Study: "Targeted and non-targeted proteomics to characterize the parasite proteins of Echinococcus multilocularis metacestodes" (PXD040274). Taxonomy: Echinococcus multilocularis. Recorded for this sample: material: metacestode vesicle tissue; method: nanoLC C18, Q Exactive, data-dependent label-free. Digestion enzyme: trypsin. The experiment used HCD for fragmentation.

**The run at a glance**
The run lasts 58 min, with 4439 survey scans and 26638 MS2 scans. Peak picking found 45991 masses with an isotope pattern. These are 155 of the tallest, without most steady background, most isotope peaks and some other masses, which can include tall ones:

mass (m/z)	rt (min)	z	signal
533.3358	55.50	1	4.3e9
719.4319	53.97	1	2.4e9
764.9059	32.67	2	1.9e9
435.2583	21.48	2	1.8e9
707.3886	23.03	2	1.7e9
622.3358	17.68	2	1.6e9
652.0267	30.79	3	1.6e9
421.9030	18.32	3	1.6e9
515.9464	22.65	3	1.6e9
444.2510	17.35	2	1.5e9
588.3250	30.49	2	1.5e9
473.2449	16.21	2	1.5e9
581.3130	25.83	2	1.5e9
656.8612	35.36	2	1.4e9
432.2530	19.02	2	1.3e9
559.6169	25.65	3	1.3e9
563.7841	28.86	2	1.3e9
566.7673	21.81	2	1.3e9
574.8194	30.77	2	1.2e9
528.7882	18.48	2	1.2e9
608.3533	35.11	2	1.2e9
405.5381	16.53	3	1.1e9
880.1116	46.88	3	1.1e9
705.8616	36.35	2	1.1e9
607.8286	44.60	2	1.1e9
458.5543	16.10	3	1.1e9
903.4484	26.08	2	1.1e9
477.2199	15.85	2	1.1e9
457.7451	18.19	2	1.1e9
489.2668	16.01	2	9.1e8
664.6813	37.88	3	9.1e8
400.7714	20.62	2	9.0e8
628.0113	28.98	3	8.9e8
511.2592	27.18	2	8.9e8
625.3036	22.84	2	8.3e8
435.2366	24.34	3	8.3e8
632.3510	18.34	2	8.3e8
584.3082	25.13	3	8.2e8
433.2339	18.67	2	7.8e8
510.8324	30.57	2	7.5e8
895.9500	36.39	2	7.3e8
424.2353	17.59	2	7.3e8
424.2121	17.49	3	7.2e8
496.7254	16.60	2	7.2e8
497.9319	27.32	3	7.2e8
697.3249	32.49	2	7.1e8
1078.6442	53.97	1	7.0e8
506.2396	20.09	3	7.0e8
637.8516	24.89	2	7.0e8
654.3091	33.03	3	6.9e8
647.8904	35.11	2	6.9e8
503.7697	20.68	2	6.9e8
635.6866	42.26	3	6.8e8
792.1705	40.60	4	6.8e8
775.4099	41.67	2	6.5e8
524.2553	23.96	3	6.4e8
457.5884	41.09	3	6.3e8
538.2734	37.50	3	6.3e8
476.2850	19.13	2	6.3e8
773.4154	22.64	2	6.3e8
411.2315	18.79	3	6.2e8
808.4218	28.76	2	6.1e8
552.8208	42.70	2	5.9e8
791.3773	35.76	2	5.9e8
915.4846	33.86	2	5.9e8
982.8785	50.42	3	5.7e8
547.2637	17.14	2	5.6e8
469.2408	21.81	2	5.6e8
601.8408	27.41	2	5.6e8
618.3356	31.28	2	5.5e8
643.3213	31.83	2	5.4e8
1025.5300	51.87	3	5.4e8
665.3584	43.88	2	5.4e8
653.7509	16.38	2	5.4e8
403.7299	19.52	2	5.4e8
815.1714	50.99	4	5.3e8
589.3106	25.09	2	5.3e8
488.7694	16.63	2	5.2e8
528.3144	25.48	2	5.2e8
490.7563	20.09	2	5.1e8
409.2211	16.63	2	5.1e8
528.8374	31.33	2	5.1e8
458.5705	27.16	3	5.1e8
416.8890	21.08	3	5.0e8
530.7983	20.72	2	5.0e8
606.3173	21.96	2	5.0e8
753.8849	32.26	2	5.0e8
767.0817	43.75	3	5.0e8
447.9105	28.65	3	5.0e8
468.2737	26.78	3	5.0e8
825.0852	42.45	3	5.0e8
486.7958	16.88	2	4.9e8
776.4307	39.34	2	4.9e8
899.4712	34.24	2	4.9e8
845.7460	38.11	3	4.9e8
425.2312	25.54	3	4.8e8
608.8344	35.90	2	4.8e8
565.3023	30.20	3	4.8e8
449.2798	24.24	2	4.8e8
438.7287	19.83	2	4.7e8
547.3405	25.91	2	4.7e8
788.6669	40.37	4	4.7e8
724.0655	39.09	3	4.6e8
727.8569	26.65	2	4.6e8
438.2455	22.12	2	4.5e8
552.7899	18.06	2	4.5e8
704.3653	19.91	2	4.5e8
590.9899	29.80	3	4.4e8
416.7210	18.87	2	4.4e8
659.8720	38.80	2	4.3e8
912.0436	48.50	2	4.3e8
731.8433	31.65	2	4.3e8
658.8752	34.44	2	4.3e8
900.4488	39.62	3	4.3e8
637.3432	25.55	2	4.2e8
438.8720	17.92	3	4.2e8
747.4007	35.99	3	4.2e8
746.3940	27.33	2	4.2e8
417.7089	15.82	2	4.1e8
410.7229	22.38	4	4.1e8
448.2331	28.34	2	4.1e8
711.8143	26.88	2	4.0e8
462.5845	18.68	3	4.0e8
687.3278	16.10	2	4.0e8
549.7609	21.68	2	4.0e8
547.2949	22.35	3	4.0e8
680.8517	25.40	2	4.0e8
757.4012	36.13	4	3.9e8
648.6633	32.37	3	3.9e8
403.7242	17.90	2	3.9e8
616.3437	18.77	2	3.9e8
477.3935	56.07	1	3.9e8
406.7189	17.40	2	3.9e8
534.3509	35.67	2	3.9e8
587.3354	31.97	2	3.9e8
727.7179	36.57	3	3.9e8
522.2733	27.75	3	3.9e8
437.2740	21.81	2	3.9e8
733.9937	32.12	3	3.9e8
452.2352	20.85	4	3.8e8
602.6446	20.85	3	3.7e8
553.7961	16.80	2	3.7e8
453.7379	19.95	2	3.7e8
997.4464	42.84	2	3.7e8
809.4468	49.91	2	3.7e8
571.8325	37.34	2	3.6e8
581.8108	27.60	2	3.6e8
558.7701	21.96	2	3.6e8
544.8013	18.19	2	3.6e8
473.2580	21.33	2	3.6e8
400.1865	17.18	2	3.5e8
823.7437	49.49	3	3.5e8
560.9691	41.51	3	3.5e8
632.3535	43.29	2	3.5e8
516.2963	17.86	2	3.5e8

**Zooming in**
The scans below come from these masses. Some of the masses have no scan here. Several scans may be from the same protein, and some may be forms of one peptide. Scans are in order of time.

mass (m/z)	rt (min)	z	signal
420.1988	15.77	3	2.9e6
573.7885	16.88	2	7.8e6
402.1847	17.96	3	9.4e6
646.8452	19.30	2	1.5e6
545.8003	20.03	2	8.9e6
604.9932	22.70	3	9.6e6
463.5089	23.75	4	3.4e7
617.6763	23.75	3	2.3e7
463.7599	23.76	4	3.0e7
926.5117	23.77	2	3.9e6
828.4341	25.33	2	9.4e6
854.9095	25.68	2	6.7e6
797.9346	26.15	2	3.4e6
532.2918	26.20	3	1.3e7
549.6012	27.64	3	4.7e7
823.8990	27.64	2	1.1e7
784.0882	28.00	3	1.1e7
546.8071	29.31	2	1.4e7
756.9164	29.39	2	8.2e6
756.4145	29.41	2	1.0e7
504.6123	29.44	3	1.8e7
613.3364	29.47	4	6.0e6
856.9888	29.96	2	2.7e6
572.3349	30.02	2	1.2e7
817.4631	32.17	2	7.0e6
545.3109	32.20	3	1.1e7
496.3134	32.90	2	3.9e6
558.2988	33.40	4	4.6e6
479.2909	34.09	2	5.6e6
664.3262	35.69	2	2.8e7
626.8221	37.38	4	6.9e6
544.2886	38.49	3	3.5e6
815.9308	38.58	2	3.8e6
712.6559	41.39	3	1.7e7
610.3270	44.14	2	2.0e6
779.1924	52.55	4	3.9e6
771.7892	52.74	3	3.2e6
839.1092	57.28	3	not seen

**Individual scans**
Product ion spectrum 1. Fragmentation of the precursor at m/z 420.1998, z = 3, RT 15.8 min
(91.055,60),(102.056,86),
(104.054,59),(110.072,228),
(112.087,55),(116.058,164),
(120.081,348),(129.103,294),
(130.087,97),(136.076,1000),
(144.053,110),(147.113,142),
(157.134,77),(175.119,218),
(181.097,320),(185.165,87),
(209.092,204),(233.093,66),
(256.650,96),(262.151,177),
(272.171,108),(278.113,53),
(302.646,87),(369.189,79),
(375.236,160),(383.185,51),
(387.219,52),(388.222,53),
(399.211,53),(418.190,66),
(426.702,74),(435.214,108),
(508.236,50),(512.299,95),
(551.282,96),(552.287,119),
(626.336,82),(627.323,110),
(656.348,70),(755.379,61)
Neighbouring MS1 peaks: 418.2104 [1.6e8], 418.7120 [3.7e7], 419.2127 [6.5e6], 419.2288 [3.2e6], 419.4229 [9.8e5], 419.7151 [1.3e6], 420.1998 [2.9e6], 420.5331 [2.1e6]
Assignment: EPYNENHLSR, probability 0.99
Source protein: Large ribosomal subunit protein uL15m (EmuJ_000861000, A0A068Y8A4)
Peaks accounted for: a1 at 102.056, imm(H) at 110.072, imm(R-NH3) at 112.087, imm(Y) at 136.076, y1 at 175.119, b2-H2O at 209.092, y4++ at 256.650, y2 at 262.151, int. YN at 278.113, y6-H2O++ at 369.189, y3 at 375.236, y7-NH3++ at 426.702, y7++ at 435.214, y8-NH3++ at 508.236, y4 at 512.299, y5 at 626.336, y6 at 755.379

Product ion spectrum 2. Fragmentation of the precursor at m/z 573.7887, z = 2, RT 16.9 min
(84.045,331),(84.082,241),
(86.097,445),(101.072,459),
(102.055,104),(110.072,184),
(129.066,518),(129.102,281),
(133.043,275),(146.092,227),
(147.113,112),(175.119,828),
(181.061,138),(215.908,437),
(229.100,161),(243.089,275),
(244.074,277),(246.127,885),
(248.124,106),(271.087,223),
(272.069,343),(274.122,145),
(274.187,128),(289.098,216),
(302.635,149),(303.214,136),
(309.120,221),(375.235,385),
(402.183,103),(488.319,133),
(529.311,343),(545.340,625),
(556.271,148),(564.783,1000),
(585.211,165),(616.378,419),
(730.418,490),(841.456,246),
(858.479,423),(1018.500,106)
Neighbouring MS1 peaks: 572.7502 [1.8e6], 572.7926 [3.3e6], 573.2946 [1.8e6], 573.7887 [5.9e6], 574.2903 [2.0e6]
Assignment: QC(+57.02)QNAGITVR, probability 0.99
Source protein: Calcium-transporting ATPase (EmuJ_001191500, A0A068XUQ1)
Peaks accounted for: imm(Q-NH3) at 84.045, imm(L/I) at 86.097, a1 at 101.072, int. AG at 129.066, imm(C(cam)) at 133.043, y1 at 175.119, b2-H2O at 271.087, b2-NH3 at 272.069, y2 at 274.187, b2 at 289.098, y3 at 375.235, y4 at 488.319, y5 at 545.340, prec-H2O++ at 564.783, b5-NH3 at 585.211, y6 at 616.378, y7 at 730.418, y8-NH3 at 841.456, y8 at 858.479, y9 at 1018.500

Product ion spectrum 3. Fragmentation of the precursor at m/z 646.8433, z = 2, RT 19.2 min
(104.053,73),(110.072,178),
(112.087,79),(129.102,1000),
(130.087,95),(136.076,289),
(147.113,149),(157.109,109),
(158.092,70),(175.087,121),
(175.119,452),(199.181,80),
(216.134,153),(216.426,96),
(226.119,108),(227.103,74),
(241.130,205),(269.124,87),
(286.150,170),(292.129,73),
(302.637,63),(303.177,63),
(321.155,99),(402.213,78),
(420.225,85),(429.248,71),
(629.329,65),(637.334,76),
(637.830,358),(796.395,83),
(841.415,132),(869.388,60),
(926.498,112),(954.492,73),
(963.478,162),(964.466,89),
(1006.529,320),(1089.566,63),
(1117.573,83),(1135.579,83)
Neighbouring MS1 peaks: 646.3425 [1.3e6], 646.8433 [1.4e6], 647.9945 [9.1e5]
Assignment: REPLSSGNIYR picked at isotope +1, probability 0.99
Source protein: Fibrillin 2 (EmuJ_001054000, A0A068YKN2)
Peaks accounted for: imm(R-NH3) at 112.087, imm(Y) at 136.076, y1-H2O at 157.109, y1-NH3 at 158.092, y1 at 175.119, int. EP at 227.103, b2-NH3 at 269.124, b2 at 286.150, y2-NH3 at 321.155, prec-H2O++ at 637.334, prec-NH3++ at 637.830, y7 at 796.395, b8 at 841.415, b9 at 954.492, y9 at 1006.529, a10 at 1089.566, b10 at 1117.573, y10 at 1135.579

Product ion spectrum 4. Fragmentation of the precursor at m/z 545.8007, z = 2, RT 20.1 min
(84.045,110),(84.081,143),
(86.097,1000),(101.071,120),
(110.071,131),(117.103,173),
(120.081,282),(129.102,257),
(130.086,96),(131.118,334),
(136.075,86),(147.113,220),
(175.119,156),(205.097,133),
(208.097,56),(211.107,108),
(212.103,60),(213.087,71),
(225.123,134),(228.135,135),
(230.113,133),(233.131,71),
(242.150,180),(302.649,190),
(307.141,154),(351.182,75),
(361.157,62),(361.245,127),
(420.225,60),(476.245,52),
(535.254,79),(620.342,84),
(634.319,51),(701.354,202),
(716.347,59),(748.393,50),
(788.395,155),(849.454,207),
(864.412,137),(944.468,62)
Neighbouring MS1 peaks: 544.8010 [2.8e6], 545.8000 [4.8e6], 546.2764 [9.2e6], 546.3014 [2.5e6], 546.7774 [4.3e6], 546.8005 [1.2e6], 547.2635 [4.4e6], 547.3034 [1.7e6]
Assignment: LQTQMQTLK, probability 0.99
Source protein: Calcium-transporting ATPase (EmuJ_001191500, A0A068XUQ1)
Peaks accounted for: imm(Q-NH3) at 84.045, imm(K-NH3) at 84.081, imm(L/I) at 86.097, imm(Q) at 101.071, y1-H2O at 129.102, y1-NH3 at 130.086, y1 at 147.113, b2-NH3 at 225.123, b2 at 242.150, int. TQM at 361.157, y3 at 361.245, y5 at 620.342, y6 at 748.393, y7 at 849.454
Looks chimeric with: VQTEVDLC(+57.02)K/2 at m/z 546.28, with b2 at 228.135, y2 at 307.141, y3 at 420.225, y4 at 535.254, y5 at 634.319, y7 at 864.412

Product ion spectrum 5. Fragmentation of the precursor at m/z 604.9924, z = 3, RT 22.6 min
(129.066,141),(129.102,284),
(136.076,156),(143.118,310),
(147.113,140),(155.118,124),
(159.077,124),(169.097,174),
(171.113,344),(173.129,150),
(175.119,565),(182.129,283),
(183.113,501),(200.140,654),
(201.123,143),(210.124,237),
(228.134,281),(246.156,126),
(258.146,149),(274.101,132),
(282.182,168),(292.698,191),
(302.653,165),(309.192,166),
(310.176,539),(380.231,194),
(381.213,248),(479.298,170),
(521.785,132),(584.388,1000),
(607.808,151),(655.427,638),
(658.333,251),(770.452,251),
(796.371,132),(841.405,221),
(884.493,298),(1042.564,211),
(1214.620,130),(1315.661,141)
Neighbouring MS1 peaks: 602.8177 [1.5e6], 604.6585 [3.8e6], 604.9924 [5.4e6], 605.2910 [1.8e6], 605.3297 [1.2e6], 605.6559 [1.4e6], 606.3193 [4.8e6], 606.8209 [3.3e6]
Assignment: QVVAVTGDGTNDAPALKR picked at isotope +1, probability 0.99
Source protein: Calcium-transporting ATPase (EmuJ_001191500, A0A068XUQ1)
Peaks accounted for: int. VA-CO at 143.118, int. TG at 159.077, int. AP at 169.097, int. VA at 171.113, int. VT-CO at 173.129, y1 at 175.119, int. VT-H2O at 183.113, a2 at 200.140, int. VT at 201.123, b2-H2O at 210.124, b2 at 228.134, int. VTG at 258.146, int. TGD at 274.101, int. PAL at 282.182, y5++ at 292.698, b3-H2O at 309.192, b3-NH3 at 310.176, b4-H2O at 380.231, b4-NH3 at 381.213, b5-H2O at 479.298, y10++ at 521.785, y5 at 584.388, y12++ at 607.808, y6 at 655.427, y13++ at 658.333, y7 at 770.452, y8 at 884.493, y10 at 1042.564, y12 at 1214.620, y13 at 1315.661

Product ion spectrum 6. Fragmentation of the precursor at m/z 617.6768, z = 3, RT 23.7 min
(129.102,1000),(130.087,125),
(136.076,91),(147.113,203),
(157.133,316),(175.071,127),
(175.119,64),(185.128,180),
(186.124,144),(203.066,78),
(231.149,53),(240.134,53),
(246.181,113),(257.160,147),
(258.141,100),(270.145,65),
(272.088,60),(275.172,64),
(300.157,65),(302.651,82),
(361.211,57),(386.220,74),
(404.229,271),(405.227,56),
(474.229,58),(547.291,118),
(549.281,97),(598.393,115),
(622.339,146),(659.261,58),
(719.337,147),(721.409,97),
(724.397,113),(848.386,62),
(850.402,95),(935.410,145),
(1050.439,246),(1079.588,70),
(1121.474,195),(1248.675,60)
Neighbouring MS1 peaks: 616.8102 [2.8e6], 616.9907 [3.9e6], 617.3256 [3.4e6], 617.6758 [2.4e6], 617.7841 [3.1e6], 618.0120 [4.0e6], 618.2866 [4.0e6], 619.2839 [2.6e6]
Assignment: AGKFPTAVSHQEPLLQK, probability 0.90
Source protein: Ribosomal protein (EmuJ_000776500, A0A068Y6N5)
Peaks accounted for: y1-H2O at 129.102, y1-NH3 at 130.087, y1 at 147.113, b3-NH3 at 240.134, b3 at 257.160, y2-NH3 at 258.141, int. PTA at 270.145, y2 at 275.172, b4-H2O at 386.220, b4 at 404.229, y5 at 598.393, y13++ at 724.397, y9 at 1079.588

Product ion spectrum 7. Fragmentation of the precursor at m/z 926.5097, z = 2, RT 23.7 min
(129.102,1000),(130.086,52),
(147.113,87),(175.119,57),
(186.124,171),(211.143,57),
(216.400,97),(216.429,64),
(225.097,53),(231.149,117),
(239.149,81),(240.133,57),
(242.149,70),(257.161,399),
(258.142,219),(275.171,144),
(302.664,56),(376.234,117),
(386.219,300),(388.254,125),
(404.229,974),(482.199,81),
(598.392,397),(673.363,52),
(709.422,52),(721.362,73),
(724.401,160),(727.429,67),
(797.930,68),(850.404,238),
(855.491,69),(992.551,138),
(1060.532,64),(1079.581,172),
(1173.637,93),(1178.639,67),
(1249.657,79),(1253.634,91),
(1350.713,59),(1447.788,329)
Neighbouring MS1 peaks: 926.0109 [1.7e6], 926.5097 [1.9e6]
Assignment: AGKFPTAVSHQEPLLQK picked at isotope +1, probability 0.99
Source protein: Ribosomal protein (EmuJ_000776500, A0A068Y6N5)
Peaks accounted for: y1-H2O at 129.102, y1-NH3 at 130.086, y1 at 147.113, int. GK at 186.124, int. PL at 211.143, int. SH at 225.097, b3-H2O at 239.149, b3-NH3 at 240.133, int. LQ at 242.149, b3 at 257.161, y2-NH3 at 258.142, y2 at 275.171, a4 at 376.234, b4-H2O at 386.219, y3 at 388.254, b4 at 404.229, int. SHQE at 482.199, y5 at 598.392, b7 at 673.363, y6-H2O at 709.422, y13++ at 724.401, y6 at 727.429, y14++ at 797.930, y7 at 855.491, y8 at 992.551, y9 at 1079.581, y10 at 1178.639, b12 at 1253.634, y13 at 1447.788

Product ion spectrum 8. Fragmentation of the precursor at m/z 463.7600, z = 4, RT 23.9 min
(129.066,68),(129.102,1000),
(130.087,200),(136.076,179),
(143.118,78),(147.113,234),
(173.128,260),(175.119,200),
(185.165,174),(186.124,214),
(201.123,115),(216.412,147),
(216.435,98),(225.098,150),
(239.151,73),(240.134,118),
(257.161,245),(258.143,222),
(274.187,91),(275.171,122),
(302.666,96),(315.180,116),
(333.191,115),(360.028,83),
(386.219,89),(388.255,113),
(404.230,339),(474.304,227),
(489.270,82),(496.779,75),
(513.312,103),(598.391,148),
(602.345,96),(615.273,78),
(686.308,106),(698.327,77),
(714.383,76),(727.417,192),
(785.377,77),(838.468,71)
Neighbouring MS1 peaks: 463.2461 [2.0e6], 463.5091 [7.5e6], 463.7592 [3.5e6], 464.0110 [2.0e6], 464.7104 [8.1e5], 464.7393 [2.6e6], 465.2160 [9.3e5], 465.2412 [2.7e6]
Assignment: AGKFPTAVSHQEPLLQK picked at isotope +1, probability 0.99
Source protein: Ribosomal protein (EmuJ_000776500, A0A068Y6N5)
Peaks accounted for: b2 at 129.066, y1-H2O at 129.102, y1-NH3 at 130.087, y1 at 147.113, b3-H2O at 239.151, b3-NH3 at 240.134, b3 at 257.161, y2-NH3 at 258.143, y2 at 275.171, int. GKF at 333.191, b4-H2O at 386.219, y3 at 388.255, b4 at 404.230, y8++ at 496.779, y5 at 598.391, y7-NH3 at 838.468

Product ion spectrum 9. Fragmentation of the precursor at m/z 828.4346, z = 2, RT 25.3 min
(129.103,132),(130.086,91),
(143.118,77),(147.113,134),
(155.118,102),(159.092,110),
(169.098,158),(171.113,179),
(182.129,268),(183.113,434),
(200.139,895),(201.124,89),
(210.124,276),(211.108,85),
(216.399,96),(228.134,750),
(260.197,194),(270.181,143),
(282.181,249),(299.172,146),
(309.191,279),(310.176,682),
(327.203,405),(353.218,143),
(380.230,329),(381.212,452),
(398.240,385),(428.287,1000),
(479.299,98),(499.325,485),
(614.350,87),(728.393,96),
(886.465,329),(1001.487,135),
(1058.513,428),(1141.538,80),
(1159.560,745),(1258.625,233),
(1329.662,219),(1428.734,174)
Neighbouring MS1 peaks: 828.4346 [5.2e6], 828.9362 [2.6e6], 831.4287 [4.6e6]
Assignment: QVVAVTGDGTNDAPALK, probability 0.99
Source protein: Calcium-transporting ATPase (EmuJ_001191500, A0A068XUQ1)
Peaks accounted for: y1-H2O at 129.103, y1-NH3 at 130.086, int. VA-CO at 143.118, y1 at 147.113, int. AP at 169.098, int. VA at 171.113, int. VT-H2O at 183.113, a2 at 200.139, int. VT at 201.124, b2-H2O at 210.124, b2-NH3 at 211.108, b2 at 228.134, y2 at 260.197, int. VVA at 270.181, int. PAL at 282.181, b3-H2O at 309.191, b3-NH3 at 310.176, b3 at 327.203, int. APAL at 353.218, b4-H2O at 380.230, b4-NH3 at 381.212, b4 at 398.240, y4 at 428.287, b5-H2O at 479.299, y5 at 499.325, y6 at 614.350, y7 at 728.393, y9 at 886.465, y10 at 1001.487, y11 at 1058.513, y12-H2O at 1141.538, y12 at 1159.560, y13 at 1258.625, y14 at 1329.662, y15 at 1428.734

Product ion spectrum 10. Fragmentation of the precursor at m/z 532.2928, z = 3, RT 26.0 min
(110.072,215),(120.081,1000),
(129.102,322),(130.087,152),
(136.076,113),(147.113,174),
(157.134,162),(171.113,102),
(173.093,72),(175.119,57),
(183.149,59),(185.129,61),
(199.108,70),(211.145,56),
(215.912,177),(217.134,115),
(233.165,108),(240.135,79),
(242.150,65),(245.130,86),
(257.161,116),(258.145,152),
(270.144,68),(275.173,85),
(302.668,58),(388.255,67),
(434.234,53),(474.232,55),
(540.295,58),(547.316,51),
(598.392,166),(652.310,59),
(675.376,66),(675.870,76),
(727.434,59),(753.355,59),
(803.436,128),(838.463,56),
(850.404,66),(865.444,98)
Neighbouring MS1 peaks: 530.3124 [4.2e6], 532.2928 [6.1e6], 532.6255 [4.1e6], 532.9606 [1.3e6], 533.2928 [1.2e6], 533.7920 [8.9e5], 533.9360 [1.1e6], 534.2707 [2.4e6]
Compared with scan 6, this peptide measures about 256.15 Da lighter. Shared peaks include scan 6's y1, y2 and y5.
Assignment: FPTAVSHQEPLLQK, probability 0.99
Source protein: Ribosomal protein (EmuJ_000776500, A0A068Y6N5)
Peaks accounted for: imm(H) at 110.072, imm(F) at 120.081, y1-H2O at 129.102, y1-NH3 at 130.087, y1 at 147.113, int. AV at 171.113, int. TA at 173.093, int. PL-CO at 183.149, int. PT at 199.108, int. PL at 211.145, a2 at 217.134, int. LQ at 242.150, b2 at 245.130, y2-H2O at 257.161, y2-NH3 at 258.145, int. PTA at 270.144, y2 at 275.173, y3 at 388.255, y9++ at 540.295, y5 at 598.392, y12++ at 675.870, y6 at 727.434, y7-NH3 at 838.463

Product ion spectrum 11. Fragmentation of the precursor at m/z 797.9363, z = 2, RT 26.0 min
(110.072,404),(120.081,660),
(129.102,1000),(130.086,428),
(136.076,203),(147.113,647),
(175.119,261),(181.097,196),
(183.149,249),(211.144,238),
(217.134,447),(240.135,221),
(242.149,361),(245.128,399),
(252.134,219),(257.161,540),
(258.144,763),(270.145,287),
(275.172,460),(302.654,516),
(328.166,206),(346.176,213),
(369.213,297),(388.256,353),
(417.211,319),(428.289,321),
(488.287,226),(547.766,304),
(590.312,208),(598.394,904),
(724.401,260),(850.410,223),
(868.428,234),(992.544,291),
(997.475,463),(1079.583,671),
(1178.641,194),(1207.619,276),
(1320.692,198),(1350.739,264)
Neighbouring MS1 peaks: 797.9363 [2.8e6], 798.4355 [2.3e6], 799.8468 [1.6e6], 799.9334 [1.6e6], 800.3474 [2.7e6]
The same neutral mass as scan 10, in a different charge state and at about the same time. Recurring here: that scan's b2, y1, y2, y3 and y5.
Assignment: FPTAVSHQEPLLQK, probability 0.99
Source protein: Ribosomal protein (EmuJ_000776500, A0A068Y6N5)
Peaks accounted for: imm(H) at 110.072, imm(F) at 120.081, y1-H2O at 129.102, y1-NH3 at 130.086, y1 at 147.113, int. PL-CO at 183.149, int. PL at 211.144, a2 at 217.134, int. LQ at 242.149, b2 at 245.128, int. PTA-H2O at 252.134, y2-H2O at 257.161, y2-NH3 at 258.144, int. PTA at 270.145, y2 at 275.172, b3-H2O at 328.166, b3 at 346.176, int. PTAV at 369.213, y3 at 388.256, b4 at 417.211, b10++ at 547.766, y5 at 598.394, y13++ at 724.401, b8-H2O at 850.410, b8 at 868.428, y8 at 992.544, b9 at 997.475, y9 at 1079.583, y10 at 1178.641, b11 at 1207.619, b12 at 1320.692, y12 at 1350.739

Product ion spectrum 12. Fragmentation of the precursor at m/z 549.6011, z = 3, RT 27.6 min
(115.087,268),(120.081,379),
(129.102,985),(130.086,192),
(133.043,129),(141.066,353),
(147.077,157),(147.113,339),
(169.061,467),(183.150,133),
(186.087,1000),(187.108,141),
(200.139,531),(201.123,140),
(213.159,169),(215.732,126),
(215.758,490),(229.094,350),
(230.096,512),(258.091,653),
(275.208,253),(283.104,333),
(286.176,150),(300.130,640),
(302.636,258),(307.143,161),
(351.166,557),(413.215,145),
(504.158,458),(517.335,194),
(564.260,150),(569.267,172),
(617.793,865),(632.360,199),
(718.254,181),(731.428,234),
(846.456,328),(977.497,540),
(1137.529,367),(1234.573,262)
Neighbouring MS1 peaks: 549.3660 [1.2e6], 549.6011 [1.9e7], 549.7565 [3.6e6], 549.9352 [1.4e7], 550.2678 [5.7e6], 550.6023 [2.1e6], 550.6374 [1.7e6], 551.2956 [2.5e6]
Assignment: ANNIPC(+57.02)MDVDELKK, probability 0.99
Source protein: Ribosomal protein (EmuJ_000776500, A0A068Y6N5)
Peaks accounted for: y1-H2O at 129.102, y1-NH3 at 130.086, imm(C(cam)) at 133.043, y1 at 147.113, b2-NH3 at 169.061, b2 at 186.087, int. NN at 229.094, int. PC(+57.02)-CO at 230.096, int. PC(+57.02) at 258.091, y2 at 275.208, b3-NH3 at 283.104, b3 at 300.130, b4 at 413.215, int. PC(+57.02)MD at 504.158, y4 at 517.335, y9++ at 569.267, y10++ at 617.793, y5 at 632.360, int. PC(+57.02)MDVD at 718.254, y6 at 731.428, y7 at 846.456, y8 at 977.497, y9 at 1137.529, y10 at 1234.573

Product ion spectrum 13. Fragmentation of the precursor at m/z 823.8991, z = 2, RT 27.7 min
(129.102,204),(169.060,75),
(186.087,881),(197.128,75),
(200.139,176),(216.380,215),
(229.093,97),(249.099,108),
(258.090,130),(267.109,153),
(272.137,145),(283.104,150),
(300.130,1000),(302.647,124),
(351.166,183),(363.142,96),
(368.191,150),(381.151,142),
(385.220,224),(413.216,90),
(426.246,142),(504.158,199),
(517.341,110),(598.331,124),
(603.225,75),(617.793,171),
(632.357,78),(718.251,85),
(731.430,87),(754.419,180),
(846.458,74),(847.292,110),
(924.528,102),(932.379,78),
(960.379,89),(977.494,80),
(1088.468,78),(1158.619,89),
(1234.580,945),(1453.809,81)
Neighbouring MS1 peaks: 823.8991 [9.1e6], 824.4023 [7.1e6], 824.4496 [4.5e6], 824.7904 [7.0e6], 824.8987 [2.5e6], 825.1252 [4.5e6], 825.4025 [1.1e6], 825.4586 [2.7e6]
The same neutral mass as scan 12, in a different charge state and at about the same time. Recurring here: that scan's b4, y4, y5, y6, y7, y8, y10 and y10++.
Assignment: ANNIPC(+57.02)MDVDELKK, probability 0.99
Source protein: Ribosomal protein (EmuJ_000776500, A0A068Y6N5)
Peaks accounted for: y1-H2O at 129.102, b2-NH3 at 169.060, b2 at 186.087, int. NN at 229.093, int. PC(+57.02) at 258.090, a3 at 272.137, b3-NH3 at 283.104, b3 at 300.130, a4 at 385.220, b4 at 413.216, int. PC(+57.02)MD at 504.158, y4 at 517.341, int. PC(+57.02)MDV at 603.225, y10++ at 617.793, y5 at 632.357, int. PC(+57.02)MDVD at 718.251, y6 at 731.430, y7 at 846.458, y8 at 977.494, y10 at 1234.580
Looks chimeric with: EHNIGPNKKPVVSFVAGVTAPPGR/3 at m/z 824.46, with b2 at 267.109, b3 at 381.151, y4 at 426.246, y6 at 598.331, y8 at 754.419, y10 at 924.528, y12 at 1158.619, y15 at 1453.809

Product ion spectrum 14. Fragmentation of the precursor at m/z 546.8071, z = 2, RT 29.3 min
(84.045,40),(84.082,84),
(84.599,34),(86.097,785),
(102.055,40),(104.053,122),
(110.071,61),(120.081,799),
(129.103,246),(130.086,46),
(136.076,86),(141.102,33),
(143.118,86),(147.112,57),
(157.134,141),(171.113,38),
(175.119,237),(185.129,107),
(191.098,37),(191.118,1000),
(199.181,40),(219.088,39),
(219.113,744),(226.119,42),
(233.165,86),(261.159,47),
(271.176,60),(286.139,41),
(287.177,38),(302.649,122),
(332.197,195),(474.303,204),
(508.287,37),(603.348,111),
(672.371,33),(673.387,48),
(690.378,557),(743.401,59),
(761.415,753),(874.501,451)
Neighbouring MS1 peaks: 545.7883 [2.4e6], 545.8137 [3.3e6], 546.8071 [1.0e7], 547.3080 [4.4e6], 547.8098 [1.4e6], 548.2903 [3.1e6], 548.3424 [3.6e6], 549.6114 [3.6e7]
Assignment: AFLASESVIR, probability 0.99
Source protein: Ribosomal protein (EmuJ_000776500, A0A068Y6N5)
Peaks accounted for: imm(E-H2O) at 84.045, imm(L/I) at 86.097, imm(E) at 102.055, imm(F) at 120.081, int. LA-CO at 157.134, y1 at 175.119, int. LA at 185.129, a2 at 191.118, b2 at 219.113, int. FL-CO at 233.165, int. FL at 261.159, y2-NH3 at 271.176, b3 at 332.197, y4 at 474.303, y5 at 603.348, y6-H2O at 672.371, y6 at 690.378, y7-H2O at 743.401, y7 at 761.415, y8 at 874.501

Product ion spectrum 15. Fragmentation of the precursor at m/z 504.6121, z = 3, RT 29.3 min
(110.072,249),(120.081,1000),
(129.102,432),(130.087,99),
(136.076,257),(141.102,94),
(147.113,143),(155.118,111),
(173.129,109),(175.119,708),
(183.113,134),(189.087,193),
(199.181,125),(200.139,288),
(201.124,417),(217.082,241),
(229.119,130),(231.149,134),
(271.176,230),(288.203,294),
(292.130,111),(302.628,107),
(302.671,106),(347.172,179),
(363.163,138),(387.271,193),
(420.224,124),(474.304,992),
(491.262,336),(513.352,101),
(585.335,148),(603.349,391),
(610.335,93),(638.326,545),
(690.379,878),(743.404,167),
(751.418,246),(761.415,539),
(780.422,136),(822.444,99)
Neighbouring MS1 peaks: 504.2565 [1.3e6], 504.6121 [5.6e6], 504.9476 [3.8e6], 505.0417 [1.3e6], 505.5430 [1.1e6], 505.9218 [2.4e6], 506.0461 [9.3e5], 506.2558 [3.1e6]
Relative to scan 14, the neutral mass is about 419.21 Da heavier. Recurring here: that scan's y1, y4, y5, y6 and y7. Moved by the same mass: scan 14's b2 to 638.326 (b5 here), b3 to 751.418 (b6 here).
Assignment: KYQAFLASESVIR, probability 0.99
Source protein: Ribosomal protein (EmuJ_000776500, A0A068Y6N5)
Peaks accounted for: imm(F) at 120.081, imm(Y) at 136.076, y1 at 175.119, int. SE-CO at 189.087, int. SE at 217.082, y2-NH3 at 271.176, y2 at 288.203, int. YQ at 292.130, int. QAF at 347.172, y3 at 387.271, b3 at 420.224, y4 at 474.304, b4 at 491.262, y5-H2O at 585.335, y5 at 603.349, a5 at 610.335, b5 at 638.326, y6 at 690.379, y7-H2O at 743.404, b6 at 751.418, y7 at 761.415, b7 at 822.444

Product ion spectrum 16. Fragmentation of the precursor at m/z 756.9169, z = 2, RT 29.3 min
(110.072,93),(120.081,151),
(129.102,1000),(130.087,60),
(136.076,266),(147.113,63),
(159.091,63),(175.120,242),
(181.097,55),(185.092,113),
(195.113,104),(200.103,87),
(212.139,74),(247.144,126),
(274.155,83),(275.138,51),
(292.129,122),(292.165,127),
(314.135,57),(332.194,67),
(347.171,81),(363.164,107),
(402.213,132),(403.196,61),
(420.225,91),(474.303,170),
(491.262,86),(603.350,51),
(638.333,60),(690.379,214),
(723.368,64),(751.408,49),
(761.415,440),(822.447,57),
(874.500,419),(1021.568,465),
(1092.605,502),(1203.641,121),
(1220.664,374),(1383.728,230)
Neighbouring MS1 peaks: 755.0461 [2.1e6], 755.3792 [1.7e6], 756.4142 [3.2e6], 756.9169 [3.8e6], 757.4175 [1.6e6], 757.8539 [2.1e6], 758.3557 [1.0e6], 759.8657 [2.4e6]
Assignment: KYQAFLASESVIR picked at isotope +1, probability 0.99
Source protein: Ribosomal protein (EmuJ_000776500, A0A068Y6N5)
Peaks accounted for: imm(F) at 120.081, imm(Y) at 136.076, y1 at 175.120, int. QA at 200.103, b2-H2O at 274.155, b2-NH3 at 275.138, int. YQ at 292.129, b2 at 292.165, int. QAF at 347.171, int. YQA at 363.164, b3-H2O at 402.213, b3-NH3 at 403.196, b3 at 420.225, y4 at 474.303, b4 at 491.262, y5 at 603.350, b5 at 638.333, y6 at 690.379, b6 at 751.408, y7 at 761.415, b7 at 822.447, y8 at 874.500, y9 at 1021.568, y10 at 1092.605, y11-NH3 at 1203.641, y11 at 1220.664, y12 at 1383.728

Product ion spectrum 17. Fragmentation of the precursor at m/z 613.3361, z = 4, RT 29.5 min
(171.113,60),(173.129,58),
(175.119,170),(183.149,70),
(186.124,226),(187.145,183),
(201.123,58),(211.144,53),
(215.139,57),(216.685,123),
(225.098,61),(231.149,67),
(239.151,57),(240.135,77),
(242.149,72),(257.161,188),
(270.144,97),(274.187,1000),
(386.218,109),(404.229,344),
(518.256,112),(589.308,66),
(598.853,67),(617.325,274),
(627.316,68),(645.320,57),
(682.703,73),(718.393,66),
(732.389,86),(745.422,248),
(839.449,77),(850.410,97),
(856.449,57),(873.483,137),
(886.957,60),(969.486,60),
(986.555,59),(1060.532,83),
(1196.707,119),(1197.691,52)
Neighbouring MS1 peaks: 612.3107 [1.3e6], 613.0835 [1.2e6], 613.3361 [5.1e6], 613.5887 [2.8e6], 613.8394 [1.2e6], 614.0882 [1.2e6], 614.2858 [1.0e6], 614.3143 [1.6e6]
Assignment: AGKFPTAVSHQEPLLQKVEDVR picked at isotope +1, probability 0.99
Source protein: Ribosomal protein (EmuJ_000776500, A0A068Y6N5)
Peaks accounted for: int. AV at 171.113, y1 at 175.119, int. PL-CO at 183.149, int. GK at 186.124, int. PL at 211.144, int. SH at 225.098, b3-H2O at 239.151, b3-NH3 at 240.135, int. LQ at 242.149, b3 at 257.161, int. PTA at 270.144, y2 at 274.187, b4-H2O at 386.218, b4 at 404.229, y4 at 518.256, y10++ at 598.853, y5 at 617.325, b12++ at 627.316, y18+++ at 682.703, y12-H2O++ at 718.393, b14++ at 732.389, y6 at 745.422, y14++ at 839.449, y7-NH3 at 856.449, y7 at 873.483, y8 at 986.555, y10 at 1196.707

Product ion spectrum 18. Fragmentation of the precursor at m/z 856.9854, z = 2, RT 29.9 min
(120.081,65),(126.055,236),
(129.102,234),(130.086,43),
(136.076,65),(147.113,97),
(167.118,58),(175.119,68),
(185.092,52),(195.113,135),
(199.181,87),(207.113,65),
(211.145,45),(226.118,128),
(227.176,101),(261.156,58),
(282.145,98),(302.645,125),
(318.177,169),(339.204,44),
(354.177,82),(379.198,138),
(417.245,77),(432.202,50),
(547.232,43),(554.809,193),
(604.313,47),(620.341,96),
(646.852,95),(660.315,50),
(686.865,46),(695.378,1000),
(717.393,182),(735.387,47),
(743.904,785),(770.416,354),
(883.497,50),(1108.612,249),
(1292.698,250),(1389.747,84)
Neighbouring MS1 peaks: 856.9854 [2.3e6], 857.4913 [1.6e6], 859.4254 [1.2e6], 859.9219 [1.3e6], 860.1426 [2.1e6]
Assignment: LLPPPSPGALPQQVGNK, probability 0.99
Source protein: Calcium-transporting ATPase (EmuJ_001191500, A0A068XUQ1)
Peaks accounted for: y1-H2O at 129.102, y1-NH3 at 130.086, y1 at 147.113, int. PP-CO at 167.118, int. PS at 185.092, int. PP at 195.113, a2 at 199.181, int. LP at 211.145, int. PQ at 226.118, b2 at 227.176, y2 at 261.156, int. PPS at 282.145, y3 at 318.177, int. LPQ at 339.204, int. PQQ at 354.177, int. PPPS at 379.198, y4 at 417.245, y11++ at 554.809, y13++ at 646.852, y14-NH3++ at 686.865, y14++ at 695.378, y15-NH3++ at 735.387, y15++ at 743.904, y7 at 770.416, y8 at 883.497, y11 at 1108.612, y13 at 1292.698, y14 at 1389.747

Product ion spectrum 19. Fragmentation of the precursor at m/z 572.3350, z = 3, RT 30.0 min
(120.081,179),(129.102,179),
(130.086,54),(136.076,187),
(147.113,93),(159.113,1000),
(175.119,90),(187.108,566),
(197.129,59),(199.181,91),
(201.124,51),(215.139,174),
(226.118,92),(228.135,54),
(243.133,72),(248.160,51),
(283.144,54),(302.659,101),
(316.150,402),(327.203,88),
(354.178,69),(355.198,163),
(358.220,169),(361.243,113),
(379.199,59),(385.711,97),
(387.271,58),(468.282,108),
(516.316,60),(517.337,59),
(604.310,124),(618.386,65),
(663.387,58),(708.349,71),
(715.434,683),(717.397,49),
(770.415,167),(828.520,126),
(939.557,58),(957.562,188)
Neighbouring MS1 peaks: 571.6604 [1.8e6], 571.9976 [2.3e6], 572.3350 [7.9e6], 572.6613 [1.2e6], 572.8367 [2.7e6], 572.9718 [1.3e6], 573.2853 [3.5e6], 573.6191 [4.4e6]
Assignment: LLPPPSPGALPQQVGNK picked at isotope +2, probability 0.60
Source protein: Calcium-transporting ATPase (EmuJ_001191500, A0A068XUQ1), if the peptide is right
Peaks accounted for: y1-H2O at 129.102, y1-NH3 at 130.086, y1 at 147.113, a2 at 199.181, y7++ at 385.711, y7 at 770.415

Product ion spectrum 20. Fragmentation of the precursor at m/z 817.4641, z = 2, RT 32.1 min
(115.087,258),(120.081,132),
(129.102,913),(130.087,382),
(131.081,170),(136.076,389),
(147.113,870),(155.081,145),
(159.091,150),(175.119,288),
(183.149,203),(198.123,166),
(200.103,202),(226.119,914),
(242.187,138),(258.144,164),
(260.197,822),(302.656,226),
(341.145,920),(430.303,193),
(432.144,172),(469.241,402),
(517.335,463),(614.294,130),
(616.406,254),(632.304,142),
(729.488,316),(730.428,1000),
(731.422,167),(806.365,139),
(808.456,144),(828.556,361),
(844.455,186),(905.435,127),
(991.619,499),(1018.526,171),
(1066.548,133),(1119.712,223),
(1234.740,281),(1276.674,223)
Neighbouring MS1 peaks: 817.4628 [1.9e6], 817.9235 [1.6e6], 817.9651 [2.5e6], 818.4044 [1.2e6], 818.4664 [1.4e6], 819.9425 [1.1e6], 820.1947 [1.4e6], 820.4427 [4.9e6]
Assignment: SSPQDKYVLVSGIIK, probability 0.99
Source protein: Calcium-transporting ATPase (EmuJ_001191500, A0A068XUQ1)
Peaks accounted for: y1-H2O at 129.102, y1-NH3 at 130.087, imm(Y) at 136.076, y1 at 147.113, int. PQ-CO at 198.123, int. PQ at 226.119, y2-H2O at 242.187, int. SGI at 258.144, y2 at 260.197, int. PQD at 341.145, y4 at 430.303, int. PQDK at 469.241, y5 at 517.335, y6 at 616.406, int. PQDKY at 632.304, y7 at 729.488, y13++ at 730.428, b7 at 806.365, prec-H2O++ at 808.456, y8 at 828.556, b8 at 905.435, y9 at 991.619, b9 at 1018.526, y10 at 1119.712, y11 at 1234.740

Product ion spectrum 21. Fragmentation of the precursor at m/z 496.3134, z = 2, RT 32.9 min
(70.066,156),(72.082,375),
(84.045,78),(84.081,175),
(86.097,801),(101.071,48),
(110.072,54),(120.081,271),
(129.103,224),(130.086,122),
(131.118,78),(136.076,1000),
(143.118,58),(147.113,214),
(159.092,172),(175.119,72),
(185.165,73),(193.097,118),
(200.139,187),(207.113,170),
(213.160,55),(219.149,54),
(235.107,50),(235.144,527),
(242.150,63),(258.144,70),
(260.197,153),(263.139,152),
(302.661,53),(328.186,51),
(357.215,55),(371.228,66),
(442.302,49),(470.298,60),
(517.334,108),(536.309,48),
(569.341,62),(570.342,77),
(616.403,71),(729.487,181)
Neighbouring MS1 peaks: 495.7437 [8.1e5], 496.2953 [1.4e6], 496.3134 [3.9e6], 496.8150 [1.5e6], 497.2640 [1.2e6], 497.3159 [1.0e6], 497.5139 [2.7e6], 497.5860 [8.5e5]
Relative to scan 20, the neutral mass is about 642.30 Da lighter. The peaks in common include that scan's y1, y2, y5, y6 and y7. Shifted by that mass: that scan's b8 to 263.139 (b2 here).
Assignment: YVLVSGIIK, probability 0.99
Source protein: Calcium-transporting ATPase (EmuJ_001191500, A0A068XUQ1)
Peaks accounted for: imm(V) at 72.082, imm(K-NH3) at 84.081, imm(L/I) at 86.097, y1-H2O at 129.103, y1-NH3 at 130.086, imm(Y) at 136.076, y1 at 147.113, int. VL-CO at 185.165, int. VL at 213.160, a2 at 235.144, int. SGI at 258.144, y2 at 260.197, b2 at 263.139, int. LVSG at 357.215, int. SGII at 371.228, y5 at 517.334, y6 at 616.403, y7 at 729.487

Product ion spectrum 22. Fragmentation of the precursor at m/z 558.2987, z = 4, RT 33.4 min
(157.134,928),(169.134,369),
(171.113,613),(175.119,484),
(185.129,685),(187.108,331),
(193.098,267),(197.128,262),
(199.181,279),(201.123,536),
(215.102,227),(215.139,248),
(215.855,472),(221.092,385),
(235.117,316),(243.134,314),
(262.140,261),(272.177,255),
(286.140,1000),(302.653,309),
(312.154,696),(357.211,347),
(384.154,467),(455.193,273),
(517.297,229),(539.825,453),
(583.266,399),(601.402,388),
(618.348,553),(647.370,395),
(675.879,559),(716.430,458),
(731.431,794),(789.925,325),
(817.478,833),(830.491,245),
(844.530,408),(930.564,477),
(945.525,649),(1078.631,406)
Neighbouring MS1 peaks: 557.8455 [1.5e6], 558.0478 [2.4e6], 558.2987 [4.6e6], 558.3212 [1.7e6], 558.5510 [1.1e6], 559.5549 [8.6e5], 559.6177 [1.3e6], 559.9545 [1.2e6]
Assignment: YGYAPVDIASNPHKDLLSIR picked at isotope +1, probability 0.99
Source protein: Large ribosomal subunit protein uL15m (EmuJ_000861000, A0A068Y8A4)
Peaks accounted for: y1 at 175.119, a2 at 193.098, b2 at 221.092, int. PVD at 312.154, int. KDL at 357.211, b3 at 384.154, b4 at 455.193, y9++ at 539.825, y5 at 601.402, y12++ at 675.879, y6 at 716.430, y14++ at 789.925, y7 at 844.530, y9 at 1078.631

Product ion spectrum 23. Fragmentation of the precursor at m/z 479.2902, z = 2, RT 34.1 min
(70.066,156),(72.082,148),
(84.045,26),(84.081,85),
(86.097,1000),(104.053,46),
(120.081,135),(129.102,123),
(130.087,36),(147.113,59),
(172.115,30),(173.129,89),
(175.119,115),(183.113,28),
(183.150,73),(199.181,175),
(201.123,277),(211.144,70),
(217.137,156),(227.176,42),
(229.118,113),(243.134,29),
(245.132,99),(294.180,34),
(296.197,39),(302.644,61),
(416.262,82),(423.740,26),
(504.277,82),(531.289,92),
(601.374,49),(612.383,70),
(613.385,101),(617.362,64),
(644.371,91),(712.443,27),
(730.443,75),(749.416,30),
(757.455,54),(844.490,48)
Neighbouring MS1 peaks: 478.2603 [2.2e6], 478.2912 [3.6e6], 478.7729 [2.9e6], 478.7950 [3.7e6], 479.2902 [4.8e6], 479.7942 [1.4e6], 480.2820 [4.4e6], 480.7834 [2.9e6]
Assignment: LSLLDLQR, probability 0.99
Source protein: Large ribosomal subunit protein uL15m (EmuJ_000861000, A0A068Y8A4)
Peaks accounted for: imm(Q-NH3) at 84.045, imm(L/I) at 86.097, a2 at 173.129, y1 at 175.119, b2-H2O at 183.113, int. LL-CO at 199.181, b2 at 201.123, int. LL at 227.176, int. LD at 229.118, b3-H2O at 296.197, y3 at 416.262, y4 at 531.289, y5 at 644.371, y6 at 757.455, y7 at 844.490

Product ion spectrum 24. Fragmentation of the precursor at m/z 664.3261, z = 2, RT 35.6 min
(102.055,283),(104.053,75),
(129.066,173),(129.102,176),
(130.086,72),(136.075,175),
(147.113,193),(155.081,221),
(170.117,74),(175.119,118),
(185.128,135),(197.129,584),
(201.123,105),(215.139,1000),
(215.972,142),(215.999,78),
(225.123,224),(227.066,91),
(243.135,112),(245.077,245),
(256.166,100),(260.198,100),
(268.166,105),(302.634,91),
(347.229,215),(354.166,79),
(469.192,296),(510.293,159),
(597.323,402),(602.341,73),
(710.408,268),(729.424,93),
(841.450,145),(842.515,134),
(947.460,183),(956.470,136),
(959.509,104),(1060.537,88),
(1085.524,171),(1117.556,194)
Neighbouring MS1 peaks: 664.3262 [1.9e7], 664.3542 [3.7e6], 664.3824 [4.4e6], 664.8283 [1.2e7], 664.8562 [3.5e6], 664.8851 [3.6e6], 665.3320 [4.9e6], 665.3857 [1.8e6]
Assignment: EIEDMLSYSLK, probability 0.99
Source protein: Ribosomal protein (EmuJ_000776500, A0A068Y6N5)
Peaks accounted for: a1 at 102.055, imm(M) at 104.053, y1-H2O at 129.102, y1-NH3 at 130.086, imm(Y) at 136.075, y1 at 147.113, int. LS at 201.123, a2 at 215.139, b2-H2O at 225.123, int. ED-H2O at 227.066, b2 at 243.135, int. ED at 245.077, y2 at 260.198, y3 at 347.229, b3-H2O at 354.166, b4-H2O at 469.192, y4 at 510.293, y5 at 597.323, y6 at 710.408, y7 at 841.450, y8 at 956.470, y9 at 1085.524
Looks chimeric with: IPGLTEDQLWR/2 at m/z 664.35, with y1 at 175.119, b3 at 268.166, y4 at 602.341, y7 at 947.460, y8 at 1060.537

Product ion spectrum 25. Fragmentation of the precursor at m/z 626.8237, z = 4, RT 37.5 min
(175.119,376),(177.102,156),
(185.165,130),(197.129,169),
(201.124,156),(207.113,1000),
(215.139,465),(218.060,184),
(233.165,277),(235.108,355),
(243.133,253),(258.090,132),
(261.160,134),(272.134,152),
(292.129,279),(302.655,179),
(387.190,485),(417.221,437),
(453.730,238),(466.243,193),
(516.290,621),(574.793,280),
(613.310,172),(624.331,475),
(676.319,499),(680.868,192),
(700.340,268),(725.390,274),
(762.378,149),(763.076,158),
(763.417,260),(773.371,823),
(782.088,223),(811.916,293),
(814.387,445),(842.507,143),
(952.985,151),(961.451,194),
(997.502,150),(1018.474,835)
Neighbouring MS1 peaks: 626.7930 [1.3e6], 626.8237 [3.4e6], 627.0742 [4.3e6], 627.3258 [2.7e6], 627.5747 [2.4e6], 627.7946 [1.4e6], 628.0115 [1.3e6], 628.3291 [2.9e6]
Assignment: C(+57.02)GILRPGENFLVLEGQEFNRR, probability 0.98
Source protein: Calcium-transporting ATPase (EmuJ_001191500, A0A068XUQ1)
Peaks accounted for: y1 at 175.119, b2 at 218.060, y7++ at 453.730, y9++ at 574.793, y10++ at 624.331, y11++ at 680.868, y18+++ at 725.390, y19+++ at 763.076, y19+++ M+1 at 763.417, y20+++ at 782.088, y16++ at 952.985, b9 at 997.502, y8-NH3 at 1018.474
Looks chimeric with: ELINDEKWVKEVFTPC(+57.02)VQNR/4 at m/z 626.82, with b2 at 243.133, y3 at 417.221, y4 at 516.290, y5 at 676.319, y6 at 773.371

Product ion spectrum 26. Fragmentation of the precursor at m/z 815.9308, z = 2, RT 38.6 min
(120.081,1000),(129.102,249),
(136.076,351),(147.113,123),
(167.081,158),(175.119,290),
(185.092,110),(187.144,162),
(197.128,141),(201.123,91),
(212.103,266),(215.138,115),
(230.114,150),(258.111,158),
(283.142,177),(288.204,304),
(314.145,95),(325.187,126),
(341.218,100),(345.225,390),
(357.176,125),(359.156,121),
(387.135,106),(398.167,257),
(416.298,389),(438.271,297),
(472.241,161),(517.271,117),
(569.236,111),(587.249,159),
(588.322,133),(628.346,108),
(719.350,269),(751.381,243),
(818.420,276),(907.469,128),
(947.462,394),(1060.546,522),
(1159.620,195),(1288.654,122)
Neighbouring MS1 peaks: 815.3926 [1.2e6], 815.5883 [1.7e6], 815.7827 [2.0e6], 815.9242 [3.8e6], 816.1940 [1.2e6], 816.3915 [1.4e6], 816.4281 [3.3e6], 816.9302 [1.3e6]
Assignment: LTQEVIEVMAGDGLR, probability 0.99
Source protein: Calcium-transporting ATPase (EmuJ_001191500, A0A068XUQ1)
Peaks accounted for: y1 at 175.119, a2 at 187.144, b2-H2O at 197.128, int. TQ-H2O at 212.103, b2 at 215.138, int. TQ at 230.114, y2 at 288.204, b3-H2O at 325.187, y3 at 345.225, int. QEV at 357.176, int. TQE at 359.156, b4 at 472.241, y5 at 517.271, y7 at 719.350, y8 at 818.420, y9 at 947.462, y10 at 1060.546, y11 at 1159.620, y12 at 1288.654

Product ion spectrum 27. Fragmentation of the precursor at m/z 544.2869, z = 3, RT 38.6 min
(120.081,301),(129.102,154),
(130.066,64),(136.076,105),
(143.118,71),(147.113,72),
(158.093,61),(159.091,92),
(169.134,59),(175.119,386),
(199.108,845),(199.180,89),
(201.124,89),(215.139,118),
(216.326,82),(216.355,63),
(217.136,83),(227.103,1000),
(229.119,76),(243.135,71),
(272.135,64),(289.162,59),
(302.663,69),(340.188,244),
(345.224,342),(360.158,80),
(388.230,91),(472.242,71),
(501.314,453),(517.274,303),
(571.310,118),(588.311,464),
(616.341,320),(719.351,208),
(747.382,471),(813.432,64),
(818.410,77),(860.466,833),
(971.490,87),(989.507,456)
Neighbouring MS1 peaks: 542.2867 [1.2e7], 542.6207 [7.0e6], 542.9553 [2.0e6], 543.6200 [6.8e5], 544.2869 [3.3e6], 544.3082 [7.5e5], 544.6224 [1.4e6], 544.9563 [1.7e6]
Same neutral mass as scan 26, at another charge and at about the same time. The peaks in common include scan 26's b2, b4, y1, y3, y5 and y7.
Assignment: LTQEVIEVMAGDGLR, probability 0.99
Source protein: Calcium-transporting ATPase (EmuJ_001191500, A0A068XUQ1)
Peaks accounted for: y1-NH3 at 158.093, y1 at 175.119, b2 at 215.139, y3 at 345.224, int. EVM at 360.158, b4 at 472.242, y5 at 517.274, b5 at 571.310, y6 at 588.311, y7 at 719.351, b7 at 813.432

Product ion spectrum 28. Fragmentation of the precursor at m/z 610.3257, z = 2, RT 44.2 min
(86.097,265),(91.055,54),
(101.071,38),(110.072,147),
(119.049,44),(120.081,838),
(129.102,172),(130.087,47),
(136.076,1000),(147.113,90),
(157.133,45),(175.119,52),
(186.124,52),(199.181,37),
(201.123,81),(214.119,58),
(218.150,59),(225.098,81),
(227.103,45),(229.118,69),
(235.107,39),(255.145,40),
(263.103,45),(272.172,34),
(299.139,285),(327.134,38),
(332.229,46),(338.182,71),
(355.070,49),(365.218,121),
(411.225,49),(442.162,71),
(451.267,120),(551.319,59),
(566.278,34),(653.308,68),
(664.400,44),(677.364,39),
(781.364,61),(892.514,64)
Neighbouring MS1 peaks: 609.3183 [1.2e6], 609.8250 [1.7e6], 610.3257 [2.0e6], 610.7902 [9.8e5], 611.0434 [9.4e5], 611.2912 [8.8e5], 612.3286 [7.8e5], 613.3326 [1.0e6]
Assignment: YYDLLSVFAK picked at isotope +1, probability 0.99
Source protein: Large ribosomal subunit protein uL15m (EmuJ_000861000, A0A068Y8A4)
Peaks accounted for: imm(L/I) at 86.097, imm(F) at 120.081, y1-H2O at 129.102, y1-NH3 at 130.087, imm(Y) at 136.076, y1 at 147.113, y2-NH3 at 201.123, y2 at 218.150, int. DL at 229.118, a2 at 299.139, b2 at 327.134, y3 at 365.218, b3 at 442.162, y5 at 551.319, y6 at 664.400, y8 at 892.514

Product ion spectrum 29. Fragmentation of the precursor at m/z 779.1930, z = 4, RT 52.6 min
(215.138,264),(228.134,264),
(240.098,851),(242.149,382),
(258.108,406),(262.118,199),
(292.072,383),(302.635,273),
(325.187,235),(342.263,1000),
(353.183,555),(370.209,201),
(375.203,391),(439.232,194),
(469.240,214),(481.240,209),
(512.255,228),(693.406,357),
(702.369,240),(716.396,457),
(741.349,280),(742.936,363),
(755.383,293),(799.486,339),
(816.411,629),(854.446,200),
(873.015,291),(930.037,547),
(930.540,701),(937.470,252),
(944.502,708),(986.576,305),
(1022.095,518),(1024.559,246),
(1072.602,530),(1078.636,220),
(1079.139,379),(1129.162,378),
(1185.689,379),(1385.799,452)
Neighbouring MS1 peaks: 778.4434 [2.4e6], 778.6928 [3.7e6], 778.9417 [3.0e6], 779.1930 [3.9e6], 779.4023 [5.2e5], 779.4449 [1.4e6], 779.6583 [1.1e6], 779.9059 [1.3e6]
Assignment: EQLQQNITLAINFLVSLLKKNWQNVR picked at isotope +3, probability 0.99
Source protein: Ribosomal protein (EmuJ_000776500, A0A068Y6N5)
Peaks accounted for: int. IT at 215.138, int. NI at 228.134, b2-H2O at 240.098, int. QL at 242.149, b2 at 258.108, int. NF at 262.118, b3-H2O at 353.183, int. QLQ at 370.209, int. INF at 375.203, b4-H2O at 481.240, y11++ at 693.406, y5 at 702.369, b6 at 741.349, y12++ at 742.936, y13++ at 799.486, y6 at 816.411, b7 at 854.446, y14++ at 873.015, y15++ at 930.037, y15++ M+1 at 930.540, b8-H2O at 937.470, y7 at 944.502, y16++ at 986.576, y17++ at 1022.095, y8 at 1072.602, y18++ at 1078.636, y18++ M+1 at 1079.139, y19++ at 1129.162, y9 at 1185.689, y11 at 1385.799

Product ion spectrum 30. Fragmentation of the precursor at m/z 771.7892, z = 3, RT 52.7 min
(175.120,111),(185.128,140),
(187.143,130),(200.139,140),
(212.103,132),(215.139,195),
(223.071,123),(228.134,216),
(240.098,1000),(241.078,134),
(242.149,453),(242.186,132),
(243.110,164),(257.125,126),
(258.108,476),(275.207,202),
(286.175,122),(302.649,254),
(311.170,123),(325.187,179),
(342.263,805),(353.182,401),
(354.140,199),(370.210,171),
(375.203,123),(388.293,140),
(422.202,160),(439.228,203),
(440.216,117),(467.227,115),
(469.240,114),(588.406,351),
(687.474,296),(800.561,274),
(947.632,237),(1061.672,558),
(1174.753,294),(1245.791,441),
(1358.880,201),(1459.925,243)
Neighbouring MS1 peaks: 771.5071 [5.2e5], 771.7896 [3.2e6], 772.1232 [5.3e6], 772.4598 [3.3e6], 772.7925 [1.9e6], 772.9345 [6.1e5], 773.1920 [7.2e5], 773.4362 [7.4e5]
Assignment: EQLQQNITLAINFLVSLLKK, probability 0.99
Source protein: Ribosomal protein (EmuJ_000776500, A0A068Y6N5)
Peaks accounted for: int. LA at 185.128, int. IT-CO at 187.143, int. NI-CO at 200.139, int. IT at 215.139, int. NI at 228.134, b2-H2O at 240.098, b2-NH3 at 241.078, int. QL at 242.149, int. LK at 242.186, int. QN at 243.110, int. QQ at 257.125, b2 at 258.108, y2 at 275.207, int. TLA at 286.175, b3-H2O at 353.182, int. QLQ at 370.210, int. INF at 375.203, y3 at 388.293, y5 at 588.406, y6 at 687.474, y7 at 800.561, y8 at 947.632, y9 at 1061.672, y10 at 1174.753, y11 at 1245.791, y12 at 1358.880, y13 at 1459.925

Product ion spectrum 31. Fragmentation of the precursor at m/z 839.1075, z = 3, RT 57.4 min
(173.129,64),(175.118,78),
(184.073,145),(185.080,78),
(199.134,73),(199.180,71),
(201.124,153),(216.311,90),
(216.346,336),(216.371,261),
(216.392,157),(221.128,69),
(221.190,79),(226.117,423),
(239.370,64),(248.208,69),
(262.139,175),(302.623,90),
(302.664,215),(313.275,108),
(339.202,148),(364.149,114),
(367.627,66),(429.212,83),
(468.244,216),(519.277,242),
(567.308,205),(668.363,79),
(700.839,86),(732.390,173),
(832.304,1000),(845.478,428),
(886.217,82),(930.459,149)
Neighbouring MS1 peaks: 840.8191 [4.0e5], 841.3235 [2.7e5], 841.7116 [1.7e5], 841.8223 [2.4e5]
Assignment: no confident match

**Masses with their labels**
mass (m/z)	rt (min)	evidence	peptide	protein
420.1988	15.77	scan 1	EPYNENHLSR	Large ribosomal subunit protein uL15m (A0A068Y8A4)
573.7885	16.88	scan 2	QC(+57.02)QNAGITVR	Calcium-transporting ATPase (A0A068XUQ1)
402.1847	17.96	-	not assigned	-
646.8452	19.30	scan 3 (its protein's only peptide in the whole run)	REPLSSGNIYR picked at isotope +1	Fibrillin 2 (A0A068YKN2) (rests on one peptide)
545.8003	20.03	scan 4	LQTQMQTLK	Calcium-transporting ATPase (A0A068XUQ1)
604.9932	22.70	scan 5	QVVAVTGDGTNDAPALKR picked at isotope +1	Calcium-transporting ATPase (A0A068XUQ1)
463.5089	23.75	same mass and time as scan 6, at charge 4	AGKFPTAVSHQEPLLQK	Ribosomal protein (A0A068Y6N5)
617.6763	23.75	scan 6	AGKFPTAVSHQEPLLQK	Ribosomal protein (A0A068Y6N5)
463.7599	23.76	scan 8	AGKFPTAVSHQEPLLQK picked at isotope +1	Ribosomal protein (A0A068Y6N5)
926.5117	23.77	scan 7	AGKFPTAVSHQEPLLQK picked at isotope +1	Ribosomal protein (A0A068Y6N5)
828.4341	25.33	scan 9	QVVAVTGDGTNDAPALK	Calcium-transporting ATPase (A0A068XUQ1)
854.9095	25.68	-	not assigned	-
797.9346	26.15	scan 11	FPTAVSHQEPLLQK	Ribosomal protein (A0A068Y6N5)
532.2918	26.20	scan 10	FPTAVSHQEPLLQK	Ribosomal protein (A0A068Y6N5)
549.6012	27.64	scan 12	ANNIPC(+57.02)MDVDELKK	Ribosomal protein (A0A068Y6N5)
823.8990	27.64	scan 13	ANNIPC(+57.02)MDVDELKK	Ribosomal protein (A0A068Y6N5)
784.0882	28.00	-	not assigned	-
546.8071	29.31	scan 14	AFLASESVIR	Ribosomal protein (A0A068Y6N5)
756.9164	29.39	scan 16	KYQAFLASESVIR picked at isotope +1	Ribosomal protein (A0A068Y6N5)
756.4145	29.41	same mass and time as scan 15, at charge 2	KYQAFLASESVIR	Ribosomal protein (A0A068Y6N5)
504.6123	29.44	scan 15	KYQAFLASESVIR	Ribosomal protein (A0A068Y6N5)
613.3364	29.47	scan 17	AGKFPTAVSHQEPLLQKVEDVR picked at isotope +1	Ribosomal protein (A0A068Y6N5)
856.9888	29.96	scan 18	LLPPPSPGALPQQVGNK	Calcium-transporting ATPase (A0A068XUQ1)
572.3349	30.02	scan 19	LLPPPSPGALPQQVGNK picked at isotope +2 (uncertain)	Calcium-transporting ATPase (A0A068XUQ1), if the peptide is right
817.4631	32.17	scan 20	SSPQDKYVLVSGIIK	Calcium-transporting ATPase (A0A068XUQ1)
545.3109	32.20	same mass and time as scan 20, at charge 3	SSPQDKYVLVSGIIK	Calcium-transporting ATPase (A0A068XUQ1)
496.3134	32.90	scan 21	YVLVSGIIK	Calcium-transporting ATPase (A0A068XUQ1)
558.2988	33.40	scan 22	YGYAPVDIASNPHKDLLSIR picked at isotope +1	Large ribosomal subunit protein uL15m (A0A068Y8A4)
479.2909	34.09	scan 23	LSLLDLQR	Large ribosomal subunit protein uL15m (A0A068Y8A4)
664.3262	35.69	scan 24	EIEDMLSYSLK	Ribosomal protein (A0A068Y6N5)
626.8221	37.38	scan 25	C(+57.02)GILRPGENFLVLEGQEFNRR	Calcium-transporting ATPase (A0A068XUQ1)
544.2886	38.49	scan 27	LTQEVIEVMAGDGLR	Calcium-transporting ATPase (A0A068XUQ1)
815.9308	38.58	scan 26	LTQEVIEVMAGDGLR	Calcium-transporting ATPase (A0A068XUQ1)
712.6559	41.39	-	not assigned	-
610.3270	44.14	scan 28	YYDLLSVFAK picked at isotope +1	Large ribosomal subunit protein uL15m (A0A068Y8A4)
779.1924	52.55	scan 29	EQLQQNITLAINFLVSLLKKNWQNVR picked at isotope +3	Ribosomal protein (A0A068Y6N5)
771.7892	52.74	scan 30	EQLQQNITLAINFLVSLLKK	Ribosomal protein (A0A068Y6N5)
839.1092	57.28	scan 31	not assigned	-

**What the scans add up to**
- Scans 1, 22, 23 and 28: 4 peptides of Large ribosomal subunit protein uL15m (EmuJ_000861000, A0A068Y8A4). These scans cover residues 73-82, 88-95, 171-180 and 233-252 of its 290 residues.
- Scans 2, 4, 5, 9, 18, 20, 21, 25, 26 and 27: 9 peptides of Calcium-transporting ATPase (EmuJ_001191500, A0A068XUQ1). These scans cover residues 504-520, 608-622, 672-681, 698-718, 745-759, 767-784 and 1098-1106 of its 1184 residues. Scan 19 may belong here too.
- Scans 6, 7, 8, 10, 11, 12, 13, 14, 15, 16, 17, 24, 29 and 30: 9 peptides of Ribosomal protein (EmuJ_000776500, A0A068Y6N5). These scans cover residues 13-23, 80-93, 119-131, 144-165 and 190-215 of its 230 residues.